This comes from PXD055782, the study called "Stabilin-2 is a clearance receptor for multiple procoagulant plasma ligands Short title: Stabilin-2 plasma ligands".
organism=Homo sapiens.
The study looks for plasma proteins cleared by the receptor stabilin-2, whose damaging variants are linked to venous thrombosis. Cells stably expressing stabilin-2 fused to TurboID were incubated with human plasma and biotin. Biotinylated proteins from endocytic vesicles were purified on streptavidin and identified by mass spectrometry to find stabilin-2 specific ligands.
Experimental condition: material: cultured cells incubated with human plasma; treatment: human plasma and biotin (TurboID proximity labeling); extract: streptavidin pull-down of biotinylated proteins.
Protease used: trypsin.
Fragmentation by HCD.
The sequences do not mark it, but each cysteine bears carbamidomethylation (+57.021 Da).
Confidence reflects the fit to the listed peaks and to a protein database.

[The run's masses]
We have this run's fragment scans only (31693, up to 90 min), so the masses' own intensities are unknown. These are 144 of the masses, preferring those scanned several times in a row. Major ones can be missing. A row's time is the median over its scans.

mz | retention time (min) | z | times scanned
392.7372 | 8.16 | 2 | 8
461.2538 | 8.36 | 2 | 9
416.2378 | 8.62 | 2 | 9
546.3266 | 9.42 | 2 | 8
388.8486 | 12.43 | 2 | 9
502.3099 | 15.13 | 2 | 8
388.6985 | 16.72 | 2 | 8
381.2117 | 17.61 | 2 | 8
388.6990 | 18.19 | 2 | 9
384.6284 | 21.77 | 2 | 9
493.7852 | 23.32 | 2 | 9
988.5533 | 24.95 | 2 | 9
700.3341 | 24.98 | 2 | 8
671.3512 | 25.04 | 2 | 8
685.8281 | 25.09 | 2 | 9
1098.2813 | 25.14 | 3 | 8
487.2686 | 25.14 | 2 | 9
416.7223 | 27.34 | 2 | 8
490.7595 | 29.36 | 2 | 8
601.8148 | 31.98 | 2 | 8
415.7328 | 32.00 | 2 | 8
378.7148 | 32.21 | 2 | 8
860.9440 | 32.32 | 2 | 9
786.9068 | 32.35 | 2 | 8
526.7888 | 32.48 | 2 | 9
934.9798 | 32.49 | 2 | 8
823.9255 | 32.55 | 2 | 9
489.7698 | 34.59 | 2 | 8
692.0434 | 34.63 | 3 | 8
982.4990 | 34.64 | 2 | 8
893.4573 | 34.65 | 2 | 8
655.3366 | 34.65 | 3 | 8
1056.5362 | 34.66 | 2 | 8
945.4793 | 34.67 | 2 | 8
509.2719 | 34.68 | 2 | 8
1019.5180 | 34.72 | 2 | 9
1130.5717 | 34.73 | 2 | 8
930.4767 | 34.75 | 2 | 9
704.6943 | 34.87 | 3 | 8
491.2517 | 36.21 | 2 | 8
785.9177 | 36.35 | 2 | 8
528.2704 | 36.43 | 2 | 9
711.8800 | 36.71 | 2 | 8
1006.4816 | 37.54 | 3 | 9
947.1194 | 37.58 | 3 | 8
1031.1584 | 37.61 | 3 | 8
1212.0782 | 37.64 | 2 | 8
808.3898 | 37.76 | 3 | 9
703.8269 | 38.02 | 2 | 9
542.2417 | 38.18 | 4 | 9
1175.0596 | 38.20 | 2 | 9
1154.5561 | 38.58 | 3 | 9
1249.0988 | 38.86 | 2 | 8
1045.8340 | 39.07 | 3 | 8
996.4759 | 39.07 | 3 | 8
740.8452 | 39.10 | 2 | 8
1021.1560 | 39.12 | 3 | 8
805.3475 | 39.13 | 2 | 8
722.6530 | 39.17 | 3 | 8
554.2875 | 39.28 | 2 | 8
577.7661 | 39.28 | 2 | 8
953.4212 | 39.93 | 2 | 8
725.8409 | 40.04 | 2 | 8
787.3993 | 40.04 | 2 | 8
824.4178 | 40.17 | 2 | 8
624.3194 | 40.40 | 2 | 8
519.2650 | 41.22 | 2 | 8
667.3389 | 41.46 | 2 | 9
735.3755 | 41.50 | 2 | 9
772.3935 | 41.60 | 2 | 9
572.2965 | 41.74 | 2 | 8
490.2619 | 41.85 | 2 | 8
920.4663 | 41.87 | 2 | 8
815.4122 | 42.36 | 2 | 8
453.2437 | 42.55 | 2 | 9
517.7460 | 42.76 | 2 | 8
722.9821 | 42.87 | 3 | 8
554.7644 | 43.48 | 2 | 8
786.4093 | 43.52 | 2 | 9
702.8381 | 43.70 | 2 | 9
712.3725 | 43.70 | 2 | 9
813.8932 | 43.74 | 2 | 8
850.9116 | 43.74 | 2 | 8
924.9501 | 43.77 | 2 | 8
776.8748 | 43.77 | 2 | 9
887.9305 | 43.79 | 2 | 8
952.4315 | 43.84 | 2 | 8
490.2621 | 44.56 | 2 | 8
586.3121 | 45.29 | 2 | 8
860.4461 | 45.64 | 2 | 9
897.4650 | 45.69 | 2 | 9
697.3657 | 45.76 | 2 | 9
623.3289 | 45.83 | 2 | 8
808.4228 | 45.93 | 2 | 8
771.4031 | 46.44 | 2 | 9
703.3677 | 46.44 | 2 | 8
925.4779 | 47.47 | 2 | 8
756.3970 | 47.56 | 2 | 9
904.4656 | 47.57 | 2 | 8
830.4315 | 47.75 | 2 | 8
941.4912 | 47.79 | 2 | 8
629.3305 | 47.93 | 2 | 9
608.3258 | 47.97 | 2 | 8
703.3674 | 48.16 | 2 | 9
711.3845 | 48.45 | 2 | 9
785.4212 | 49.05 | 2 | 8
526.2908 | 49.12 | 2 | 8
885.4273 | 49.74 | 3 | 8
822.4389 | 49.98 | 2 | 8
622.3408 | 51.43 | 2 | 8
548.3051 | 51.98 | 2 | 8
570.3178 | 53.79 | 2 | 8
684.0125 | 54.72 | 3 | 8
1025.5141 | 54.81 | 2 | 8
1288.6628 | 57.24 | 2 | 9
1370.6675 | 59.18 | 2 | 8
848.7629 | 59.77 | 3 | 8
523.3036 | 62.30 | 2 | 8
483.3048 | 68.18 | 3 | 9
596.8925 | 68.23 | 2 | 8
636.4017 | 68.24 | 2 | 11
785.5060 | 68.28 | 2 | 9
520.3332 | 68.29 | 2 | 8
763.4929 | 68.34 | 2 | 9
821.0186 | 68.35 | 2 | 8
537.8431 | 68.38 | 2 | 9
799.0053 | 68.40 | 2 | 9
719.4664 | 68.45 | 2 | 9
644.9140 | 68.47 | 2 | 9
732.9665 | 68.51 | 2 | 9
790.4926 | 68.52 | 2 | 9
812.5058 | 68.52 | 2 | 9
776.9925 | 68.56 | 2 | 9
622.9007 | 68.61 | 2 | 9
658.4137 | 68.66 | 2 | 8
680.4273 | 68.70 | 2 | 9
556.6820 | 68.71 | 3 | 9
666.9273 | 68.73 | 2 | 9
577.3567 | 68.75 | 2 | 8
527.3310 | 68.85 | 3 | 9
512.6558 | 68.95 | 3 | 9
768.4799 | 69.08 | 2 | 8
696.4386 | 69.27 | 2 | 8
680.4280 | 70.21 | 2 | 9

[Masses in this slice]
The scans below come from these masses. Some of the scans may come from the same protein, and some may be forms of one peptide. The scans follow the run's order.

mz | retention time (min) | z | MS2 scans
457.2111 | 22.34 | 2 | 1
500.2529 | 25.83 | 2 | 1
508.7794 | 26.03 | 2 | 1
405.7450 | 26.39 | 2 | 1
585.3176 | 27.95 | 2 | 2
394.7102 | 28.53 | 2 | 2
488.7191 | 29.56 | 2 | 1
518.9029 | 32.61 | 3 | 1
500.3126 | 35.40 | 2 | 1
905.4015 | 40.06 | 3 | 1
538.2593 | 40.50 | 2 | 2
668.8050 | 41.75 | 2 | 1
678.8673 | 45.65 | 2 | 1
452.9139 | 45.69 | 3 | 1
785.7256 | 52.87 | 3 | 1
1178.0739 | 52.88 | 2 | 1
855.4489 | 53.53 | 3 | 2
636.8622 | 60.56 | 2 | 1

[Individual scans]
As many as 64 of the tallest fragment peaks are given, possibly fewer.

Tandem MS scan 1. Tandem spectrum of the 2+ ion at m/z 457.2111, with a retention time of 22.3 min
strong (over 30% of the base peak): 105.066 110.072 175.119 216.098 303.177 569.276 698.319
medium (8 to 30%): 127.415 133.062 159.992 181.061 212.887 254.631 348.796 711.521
Ranking:
#1 SQEHEQR [0.85]
Protein: Cytoskeleton-associated protein 4 (CKAP4, Q07065)
Peak labels: [(110.072, "immonium H"), (175.119, "y1"), (216.098, "b2"), (303.177, "y2"), (569.276, "y4"), (698.319, "y5")]

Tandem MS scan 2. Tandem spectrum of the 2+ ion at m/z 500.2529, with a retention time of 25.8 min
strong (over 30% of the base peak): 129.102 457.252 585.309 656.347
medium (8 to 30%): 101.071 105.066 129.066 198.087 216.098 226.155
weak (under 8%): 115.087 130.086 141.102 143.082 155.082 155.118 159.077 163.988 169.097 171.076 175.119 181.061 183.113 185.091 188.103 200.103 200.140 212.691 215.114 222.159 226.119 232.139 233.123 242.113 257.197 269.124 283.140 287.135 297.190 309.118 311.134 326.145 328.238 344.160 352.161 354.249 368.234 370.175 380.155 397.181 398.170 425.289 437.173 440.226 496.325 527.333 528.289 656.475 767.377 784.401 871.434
Ranking:
#1 GASQAGAPQGR [0.99]
Protein: Gelsolin (GSN, P06396)
Peak labels: [(101.071, "a2"), (129.066, "b2"), (141.102, "internal-AP-CO"), (159.077, "internal-AS"), (169.097, "internal-AP"), (175.119, "y1"), (188.103, "a3"), (198.087, "b3-H2O"), (200.103, "internal-QA"), (215.114, "y2-NH3"), (216.098, "b3"), (226.119, "internal-PQ"), (232.139, "y2"), (269.124, "internal-ASQ-H2O"), (283.140, "internal-PQG"), (287.135, "internal-ASQ"), (326.145, "b4-H2O"), (344.160, "b4"), (397.181, "b5-H2O"), (398.170, "b5-NH3"), (440.226, "y4-NH3"), (457.252, "y4"), (528.289, "y5"), (585.309, "y6"), (656.347, "y7"), (767.377, "y8-NH3"), (784.401, "y8"), (871.434, "y9")]

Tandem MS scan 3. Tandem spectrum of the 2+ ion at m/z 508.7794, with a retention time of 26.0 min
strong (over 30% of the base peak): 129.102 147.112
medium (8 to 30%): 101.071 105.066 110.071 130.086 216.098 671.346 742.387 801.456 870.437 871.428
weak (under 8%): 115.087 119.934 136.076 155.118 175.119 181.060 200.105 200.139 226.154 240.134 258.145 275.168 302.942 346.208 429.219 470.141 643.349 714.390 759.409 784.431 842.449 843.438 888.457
Ranking:
#1 SQGRLEAQK [0.99]
Protein: Nucleobindin-1 (NUCB1, Q02818)
Peak labels: [(101.071, "immonium Q"), (129.102, "y1-H2O"), (130.086, "y1-NH3"), (147.112, "y1"), (200.105, "internal-AQ"), (216.098, "b2"), (258.145, "y2-NH3"), (275.168, "y2"), (346.208, "y3"), (429.219, "b4"), (643.349, "a6"), (671.346, "b6"), (714.390, "a7"), (742.387, "b7"), (784.431, "y7-NH3"), (801.456, "y7"), (842.449, "a8"), (870.437, "b8")]

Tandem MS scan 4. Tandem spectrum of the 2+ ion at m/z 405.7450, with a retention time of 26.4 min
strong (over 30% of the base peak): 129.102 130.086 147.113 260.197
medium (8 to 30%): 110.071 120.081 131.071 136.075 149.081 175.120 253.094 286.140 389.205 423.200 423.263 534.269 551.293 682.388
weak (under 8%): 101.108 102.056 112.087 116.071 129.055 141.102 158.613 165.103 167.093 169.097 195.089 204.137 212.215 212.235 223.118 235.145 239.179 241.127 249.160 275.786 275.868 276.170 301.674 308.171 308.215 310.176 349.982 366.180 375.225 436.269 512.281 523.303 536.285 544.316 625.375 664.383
Ranking:
#1 KGLHDIK [0.99]
Protein: Tetratricopeptide repeat protein 13 (TTC13, Q8NBP0)
Peak labels: [(101.108, "a1"), (110.071, "immonium H"), (129.102, "y1-H2O"), (130.086, "y1-NH3"), (147.113, "y1"), (169.097, "b2-NH3"), (253.094, "internal-HD"), (260.197, "y2"), (308.171, "internal-GLH"), (366.180, "internal-LHD"), (375.225, "y3"), (423.200, "internal-GLHD"), (436.269, "b4"), (512.281, "y4"), (523.303, "a5"), (534.269, "b5-NH3"), (551.293, "b5"), (625.375, "y5"), (664.383, "b6"), (682.388, "y6")]

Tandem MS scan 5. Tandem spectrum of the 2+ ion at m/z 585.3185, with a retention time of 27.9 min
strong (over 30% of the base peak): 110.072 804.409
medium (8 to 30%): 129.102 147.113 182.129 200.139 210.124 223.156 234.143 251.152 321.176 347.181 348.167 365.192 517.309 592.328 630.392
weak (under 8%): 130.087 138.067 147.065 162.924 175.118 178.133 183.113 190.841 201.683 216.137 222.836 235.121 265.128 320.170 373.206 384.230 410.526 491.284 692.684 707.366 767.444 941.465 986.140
Ranking: not identified

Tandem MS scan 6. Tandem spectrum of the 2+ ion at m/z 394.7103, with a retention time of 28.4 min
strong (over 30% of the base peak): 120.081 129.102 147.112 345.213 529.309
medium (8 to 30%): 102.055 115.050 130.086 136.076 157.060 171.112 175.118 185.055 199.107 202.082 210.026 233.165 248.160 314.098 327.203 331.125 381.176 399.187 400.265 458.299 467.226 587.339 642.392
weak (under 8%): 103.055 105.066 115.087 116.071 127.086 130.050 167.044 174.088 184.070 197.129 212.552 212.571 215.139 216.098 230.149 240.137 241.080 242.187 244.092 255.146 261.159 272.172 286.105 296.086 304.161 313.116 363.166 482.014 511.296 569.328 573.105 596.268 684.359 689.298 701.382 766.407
Ranking:
#1 SNEIPTK [0.99]
Protein: Endoplasmic reticulum lectin 1 (ERLEC1, Q96DZ1)
Peak labels: [(102.055, "immonium E"), (129.102, "y1-H2O"), (130.086, "y1-NH3"), (147.112, "y1"), (174.088, "a2"), (184.070, "b2-H2O"), (185.055, "b2-NH3"), (202.082, "b2"), (230.149, "y2-H2O"), (248.160, "y2"), (313.116, "b3-H2O"), (314.098, "b3-NH3"), (327.203, "y3-H2O"), (331.125, "b3"), (345.213, "y3"), (458.299, "y4"), (569.328, "y5-H2O"), (587.339, "y5"), (684.359, "y6-NH3"), (701.382, "y6")]

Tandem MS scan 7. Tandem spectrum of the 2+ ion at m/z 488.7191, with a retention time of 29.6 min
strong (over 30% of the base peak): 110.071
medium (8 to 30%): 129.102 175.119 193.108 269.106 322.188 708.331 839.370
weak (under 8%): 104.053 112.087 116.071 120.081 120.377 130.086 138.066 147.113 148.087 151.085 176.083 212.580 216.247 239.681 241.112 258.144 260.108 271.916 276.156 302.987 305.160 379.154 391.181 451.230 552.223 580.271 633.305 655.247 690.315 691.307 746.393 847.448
Ranking:
#1 HMQEEFR [0.99]
Protein: GPI ethanolamine phosphate transferase 3, catalytic subunit (PIGO, Q8TEQ8)
Peak labels: [(104.053, "immonium M"), (110.071, "immonium H"), (112.087, "immonium R-NH3"), (120.081, "immonium F"), (175.119, "y1"), (241.112, "a2"), (260.108, "internal-MQ"), (269.106, "b2"), (305.160, "y2-NH3"), (322.188, "y2"), (379.154, "b3-H2O"), (451.230, "y3"), (580.271, "y4"), (655.247, "b5"), (690.315, "y5-H2O"), (691.307, "y5-NH3"), (708.331, "y5"), (839.370, "y6")]

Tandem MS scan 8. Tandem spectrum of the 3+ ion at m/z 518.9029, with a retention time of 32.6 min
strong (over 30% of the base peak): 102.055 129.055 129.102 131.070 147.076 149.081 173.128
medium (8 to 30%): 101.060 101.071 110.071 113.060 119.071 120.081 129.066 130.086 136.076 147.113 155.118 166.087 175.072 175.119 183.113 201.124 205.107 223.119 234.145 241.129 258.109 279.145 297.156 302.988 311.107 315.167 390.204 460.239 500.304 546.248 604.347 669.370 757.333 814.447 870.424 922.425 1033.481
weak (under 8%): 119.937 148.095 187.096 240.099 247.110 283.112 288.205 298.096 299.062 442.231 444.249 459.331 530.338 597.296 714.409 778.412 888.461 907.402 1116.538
Ranking:
#1 SSTVM[Oxidation]YICHPESK [0.99]
Protein: Endoplasmic reticulum lectin 1 (ERLEC1, Q96DZ1)
Peak labels: [(102.055, "immonium E"), (110.071, "immonium H"), (129.102, "y1-H2O"), (130.086, "y1-NH3"), (136.076, "immonium Y"), (147.076, "a2"), (147.113, "y1"), (175.072, "b2"), (234.145, "y2"), (258.109, "b3-H2O"), (442.231, "y4-H2O"), (460.239, "y4"), (597.296, "y5"), (757.333, "y6"), (870.424, "y7"), (1033.481, "y8")]

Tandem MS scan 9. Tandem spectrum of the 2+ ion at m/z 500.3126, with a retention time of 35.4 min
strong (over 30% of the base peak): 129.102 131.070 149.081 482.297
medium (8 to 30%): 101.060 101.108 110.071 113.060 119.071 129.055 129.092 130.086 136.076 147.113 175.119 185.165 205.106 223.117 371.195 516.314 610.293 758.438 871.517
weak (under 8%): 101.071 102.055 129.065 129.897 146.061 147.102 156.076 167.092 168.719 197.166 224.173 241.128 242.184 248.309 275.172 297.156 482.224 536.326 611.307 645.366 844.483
Ranking:
#1 KLIELQAGK [0.90]
Peak labels: [(101.071, "immonium Q"), (101.108, "a1"), (102.055, "immonium E"), (129.102, "y1-H2O"), (130.086, "y1-NH3"), (147.113, "y1"), (224.173, "b2-H2O"), (242.184, "b2"), (275.172, "y3"), (516.314, "y5"), (645.366, "y6"), (758.438, "y7"), (871.517, "y8")]

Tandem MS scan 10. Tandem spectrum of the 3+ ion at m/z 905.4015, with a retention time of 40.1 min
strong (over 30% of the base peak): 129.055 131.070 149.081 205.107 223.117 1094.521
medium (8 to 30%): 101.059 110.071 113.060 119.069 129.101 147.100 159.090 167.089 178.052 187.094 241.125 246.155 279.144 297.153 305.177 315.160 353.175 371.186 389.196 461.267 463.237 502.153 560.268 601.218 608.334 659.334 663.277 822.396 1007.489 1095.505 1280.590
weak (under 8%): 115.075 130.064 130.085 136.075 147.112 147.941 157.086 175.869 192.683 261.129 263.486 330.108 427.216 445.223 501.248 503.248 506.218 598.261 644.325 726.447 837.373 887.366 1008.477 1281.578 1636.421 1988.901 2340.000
Ranking: none found

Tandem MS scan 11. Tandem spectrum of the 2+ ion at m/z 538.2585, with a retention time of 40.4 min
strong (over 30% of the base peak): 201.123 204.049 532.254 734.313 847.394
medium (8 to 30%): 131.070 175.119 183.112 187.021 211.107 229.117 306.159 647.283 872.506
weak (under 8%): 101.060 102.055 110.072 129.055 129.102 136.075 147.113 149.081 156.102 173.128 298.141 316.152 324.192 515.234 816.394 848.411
Ranking:
#1 EVLSDPEMR [0.99]
Protein: DnaJ homolog subfamily C member 3 (DNAJC3, Q13217)
Peak labels: [(102.055, "a1"), (175.119, "y1"), (201.123, "a2"), (211.107, "b2-H2O"), (229.117, "b2"), (298.141, "internal-LSD-H2O"), (306.159, "y2"), (316.152, "internal-LSD"), (324.192, "b3-H2O"), (532.254, "y4"), (647.283, "y5"), (734.313, "y6"), (847.394, "y7")]

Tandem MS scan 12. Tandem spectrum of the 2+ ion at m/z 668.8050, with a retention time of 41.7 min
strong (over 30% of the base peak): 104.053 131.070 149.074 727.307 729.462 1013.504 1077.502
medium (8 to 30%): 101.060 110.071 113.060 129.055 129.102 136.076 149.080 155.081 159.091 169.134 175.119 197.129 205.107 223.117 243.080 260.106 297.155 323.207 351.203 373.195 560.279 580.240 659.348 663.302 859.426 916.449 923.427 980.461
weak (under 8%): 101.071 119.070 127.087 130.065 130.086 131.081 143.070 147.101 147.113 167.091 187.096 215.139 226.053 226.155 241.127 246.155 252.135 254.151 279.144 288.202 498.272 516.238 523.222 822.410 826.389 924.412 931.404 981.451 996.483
Ranking:
#1 MQPGPVFGNM[Oxidation]DK [0.99]
Protein: VIP36-like protein (LMAN2L, Q9H0V9)
Peak labels: [(101.071, "immonium Q"), (104.053, "immonium M"), (129.102, "y1-H2O"), (130.086, "y1-NH3"), (147.113, "y1"), (243.080, "b2-NH3"), (252.135, "internal-PGP"), (254.151, "internal-GPV"), (260.106, "b2"), (351.203, "internal-PGPV"), (498.272, "internal-PGPVF"), (516.238, "y5-CH4SO"), (523.222, "y4"), (580.240, "y5"), (727.307, "y6"), (859.426, "y8-CH4SO"), (916.449, "y9-CH4SO"), (923.427, "y8"), (980.461, "y9"), (1013.504, "y10-CH4SO"), (1077.502, "y10")]

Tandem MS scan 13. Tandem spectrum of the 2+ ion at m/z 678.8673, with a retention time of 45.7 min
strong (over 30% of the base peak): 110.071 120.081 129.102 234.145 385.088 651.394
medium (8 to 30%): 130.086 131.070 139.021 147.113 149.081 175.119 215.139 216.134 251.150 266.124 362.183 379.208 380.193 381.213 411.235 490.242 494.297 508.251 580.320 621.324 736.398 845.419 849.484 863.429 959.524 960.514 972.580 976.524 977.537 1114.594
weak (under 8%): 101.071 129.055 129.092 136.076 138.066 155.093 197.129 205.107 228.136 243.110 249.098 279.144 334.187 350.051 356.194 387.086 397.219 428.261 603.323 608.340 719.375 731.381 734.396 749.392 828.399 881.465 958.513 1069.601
Ranking:
#1 ELHQLQNLFSK [0.99]
Protein: GPI ethanolamine phosphate transferase 3, catalytic subunit (PIGO, Q8TEQ8)
Peak labels: [(101.071, "immonium Q"), (110.071, "immonium H"), (120.081, "immonium F"), (129.102, "y1-H2O"), (130.086, "y1-NH3"), (147.113, "y1"), (215.139, "a2"), (216.134, "y2-H2O"), (228.136, "internal-NL"), (234.145, "y2"), (243.110, "internal-QN"), (251.150, "internal-LH"), (266.124, "internal-HQ"), (356.194, "internal-LQN"), (362.183, "b3-H2O"), (379.208, "internal-LHQ"), (380.193, "b3"), (381.213, "y3"), (490.242, "b4-H2O"), (494.297, "y4"), (508.251, "b4"), (603.323, "b5-H2O"), (608.340, "y5"), (719.375, "y6-NH3"), (731.381, "b6-H2O"), (736.398, "y6"), (749.392, "b6"), (845.419, "b7-H2O"), (849.484, "y7"), (863.429, "b7"), (958.513, "b8-H2O"), (959.524, "y8-H2O"), (960.514, "y8-NH3"), (976.524, "b8"), (977.537, "y8"), (1114.594, "y9")]

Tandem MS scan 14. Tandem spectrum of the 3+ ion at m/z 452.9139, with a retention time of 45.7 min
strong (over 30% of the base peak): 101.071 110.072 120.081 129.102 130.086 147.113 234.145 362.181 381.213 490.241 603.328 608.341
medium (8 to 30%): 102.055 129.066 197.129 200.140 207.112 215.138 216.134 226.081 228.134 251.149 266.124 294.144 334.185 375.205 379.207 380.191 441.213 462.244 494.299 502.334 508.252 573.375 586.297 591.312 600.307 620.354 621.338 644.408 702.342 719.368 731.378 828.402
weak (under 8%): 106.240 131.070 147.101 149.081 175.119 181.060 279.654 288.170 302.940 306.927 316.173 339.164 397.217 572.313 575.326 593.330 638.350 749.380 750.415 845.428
Same neutral mass as scan 13, in a different charge state and at about the same time. Shared peaks include that scan's b3, b4, y1, y2, y3, y4 and y5.
Ranking:
#1 ELHQLQNLFSK [0.99]
Protein: GPI ethanolamine phosphate transferase 3, catalytic subunit (PIGO, Q8TEQ8)
Peak labels: [(101.071, "immonium Q"), (102.055, "a1"), (110.072, "immonium H"), (120.081, "immonium F"), (129.102, "y1-H2O"), (130.086, "y1-NH3"), (147.113, "y1"), (200.140, "internal-NL-CO"), (215.138, "a2"), (216.134, "y2-H2O"), (228.134, "internal-NL"), (234.145, "y2"), (251.149, "internal-LH"), (266.124, "internal-HQ"), (362.181, "b3-H2O"), (375.205, "b6(2+)"), (379.207, "internal-LHQ"), (380.191, "b3"), (381.213, "y3"), (490.241, "b4-H2O"), (494.299, "y4"), (508.252, "b4"), (591.312, "y5-NH3"), (603.328, "b5-H2O"), (608.341, "y5"), (621.338, "b5"), (719.368, "y6-NH3"), (731.378, "b6-H2O"), (845.428, "b7-H2O")]

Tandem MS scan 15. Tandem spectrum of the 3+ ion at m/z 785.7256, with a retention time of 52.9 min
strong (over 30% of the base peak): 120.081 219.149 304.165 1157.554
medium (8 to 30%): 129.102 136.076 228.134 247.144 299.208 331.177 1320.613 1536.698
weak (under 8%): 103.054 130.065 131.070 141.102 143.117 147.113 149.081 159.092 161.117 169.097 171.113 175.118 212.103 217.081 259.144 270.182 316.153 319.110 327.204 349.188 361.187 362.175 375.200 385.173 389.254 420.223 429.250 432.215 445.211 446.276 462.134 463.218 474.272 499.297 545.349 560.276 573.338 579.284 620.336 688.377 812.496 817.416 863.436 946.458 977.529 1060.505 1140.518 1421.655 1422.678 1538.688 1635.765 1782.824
Ranking:
#1 FVGLGVFVDTYPNEEKQQER [0.98]
Protein: VIP36-like protein (LMAN2L, Q9H0V9)
Peak labels: [(120.081, "immonium F"), (136.076, "immonium Y"), (143.117, "internal-GL-CO"), (171.113, "internal-GL"), (175.118, "y1"), (212.103, "internal-PN"), (217.081, "internal-DT"), (219.149, "a2"), (228.134, "internal-GLG"), (247.144, "b2"), (270.182, "internal-VGL"), (304.165, "b3"), (316.153, "internal-VDT"), (327.204, "internal-VGLG"), (432.215, "y3"), (446.276, "a5"), (463.218, "internal-FVDT"), (474.272, "b5"), (560.276, "y4"), (573.338, "b6"), (579.284, "y9(2+)"), (688.377, "y5"), (817.416, "y6"), (946.458, "y7"), (1060.505, "y8"), (1140.518, "y9-NH3"), (1157.554, "y9"), (1320.613, "y10"), (1421.655, "y11"), (1536.698, "y12"), (1635.765, "y13"), (1782.824, "y14")]

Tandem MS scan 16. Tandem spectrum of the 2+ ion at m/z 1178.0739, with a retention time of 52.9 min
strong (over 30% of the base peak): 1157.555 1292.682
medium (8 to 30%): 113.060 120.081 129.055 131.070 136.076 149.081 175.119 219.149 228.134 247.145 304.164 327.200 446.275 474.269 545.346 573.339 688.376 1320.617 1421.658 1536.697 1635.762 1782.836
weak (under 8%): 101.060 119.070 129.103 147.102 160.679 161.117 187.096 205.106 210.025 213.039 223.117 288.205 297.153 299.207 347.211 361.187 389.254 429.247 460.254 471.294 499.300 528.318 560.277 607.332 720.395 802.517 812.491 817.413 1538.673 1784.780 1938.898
Same neutral mass as scan 15, at another charge and at about the same time. Shared peaks include scan 15's y5, y6, y9, y10, y11, y12, y13 and y14.
Ranking:
#1 FVGLGVFVDTYPNEEKQQER [0.90]
Protein: VIP36-like protein (LMAN2L, Q9H0V9)
Peak labels: [(120.081, "immonium F"), (136.076, "immonium Y"), (175.119, "y1"), (219.149, "a2"), (228.134, "internal-GLG"), (247.145, "b2"), (304.164, "b3"), (327.200, "internal-VGLG"), (446.275, "a5"), (474.269, "b5"), (545.346, "a6"), (560.277, "y4"), (573.339, "b6"), (688.376, "y5"), (720.395, "b7"), (817.413, "y6"), (1157.555, "y9"), (1320.617, "y10"), (1421.658, "y11"), (1536.697, "y12"), (1635.762, "y13"), (1782.836, "y14"), (1938.898, "y16")]

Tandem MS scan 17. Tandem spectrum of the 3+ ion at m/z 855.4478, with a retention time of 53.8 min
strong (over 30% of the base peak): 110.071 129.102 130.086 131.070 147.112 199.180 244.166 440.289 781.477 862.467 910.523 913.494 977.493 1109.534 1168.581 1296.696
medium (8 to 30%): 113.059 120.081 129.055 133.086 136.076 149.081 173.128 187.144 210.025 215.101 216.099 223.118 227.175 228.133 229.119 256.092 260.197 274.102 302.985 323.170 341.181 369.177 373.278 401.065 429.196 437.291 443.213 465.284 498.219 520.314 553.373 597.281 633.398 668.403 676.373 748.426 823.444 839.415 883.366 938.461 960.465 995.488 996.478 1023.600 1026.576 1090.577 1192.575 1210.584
Ranking: no peptide assigned

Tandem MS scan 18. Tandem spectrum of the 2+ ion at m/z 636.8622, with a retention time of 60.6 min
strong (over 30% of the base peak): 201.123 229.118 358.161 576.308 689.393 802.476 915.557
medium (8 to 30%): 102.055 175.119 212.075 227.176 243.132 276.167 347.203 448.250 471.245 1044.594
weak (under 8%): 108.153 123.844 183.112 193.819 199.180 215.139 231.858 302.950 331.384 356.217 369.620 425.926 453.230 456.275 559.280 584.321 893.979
Ranking:
#1 DLELLIQTATR [0.99]
Protein: Nucleobindin-1 (NUCB1, Q02818)
Peak labels: [(102.055, "immonium E"), (175.119, "y1"), (199.180, "internal-LL-CO"), (201.123, "a2"), (215.139, "internal-LE-CO"), (227.176, "internal-LL"), (229.118, "b2"), (243.132, "internal-LE"), (276.167, "y2"), (347.203, "y3"), (356.217, "internal-LEL"), (358.161, "b3"), (448.250, "y4"), (453.230, "b4-H2O"), (471.245, "b4"), (559.280, "y5-NH3"), (576.308, "y5"), (584.321, "b5"), (689.393, "y6"), (802.476, "y7"), (915.557, "y8"), (1044.594, "y9")]

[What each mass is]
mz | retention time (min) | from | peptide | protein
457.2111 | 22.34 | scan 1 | SQEHEQR | CKAP4
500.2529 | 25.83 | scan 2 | GASQAGAPQGR | GSN
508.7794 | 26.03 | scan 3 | SQGRLEAQK | NUCB1
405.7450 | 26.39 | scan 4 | KGLHDIK | TTC13
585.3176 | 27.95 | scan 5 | unassigned | -
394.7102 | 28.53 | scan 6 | SNEIPTK | ERLEC1
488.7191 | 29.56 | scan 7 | HMQEEFR | PIGO
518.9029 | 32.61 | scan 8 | SSTVM[Oxidation]YICHPESK | ERLEC1
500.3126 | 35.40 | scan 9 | KLIELQAGK | -
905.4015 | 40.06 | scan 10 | unassigned | -
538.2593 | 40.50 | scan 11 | EVLSDPEMR | DNAJC3
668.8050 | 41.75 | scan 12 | MQPGPVFGNM[Oxidation]DK | LMAN2L
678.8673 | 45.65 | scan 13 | ELHQLQNLFSK | PIGO
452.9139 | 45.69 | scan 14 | ELHQLQNLFSK | PIGO
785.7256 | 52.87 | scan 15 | FVGLGVFVDTYPNEEKQQER | LMAN2L
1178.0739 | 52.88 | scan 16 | FVGLGVFVDTYPNEEKQQER | LMAN2L
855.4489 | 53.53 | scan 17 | unassigned | -
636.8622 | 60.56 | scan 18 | DLELLIQTATR | NUCB1

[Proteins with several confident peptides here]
- Scans 3 and 18: 2 peptides of Nucleobindin-1 (NUCB1, Q02818). These scans cover residues 153-163 and 378-386 of its 461 residues.
- Scans 6 and 8: 2 peptides of Endoplasmic reticulum lectin 1 (ERLEC1, Q96DZ1). These scans cover residues 173-179 and 208-220 of its 483 residues.
- Scans 7, 13 and 14: 2 peptides of GPI ethanolamine phosphate transferase 3, catalytic subunit (PIGO, Q8TEQ8). These scans cover residues 392-402 and 803-809 of its 1089 residues.
- Scans 12, 15 and 16: 2 peptides of VIP36-like protein (LMAN2L, Q9H0V9). These scans cover residues 139-170 of its 348 residues.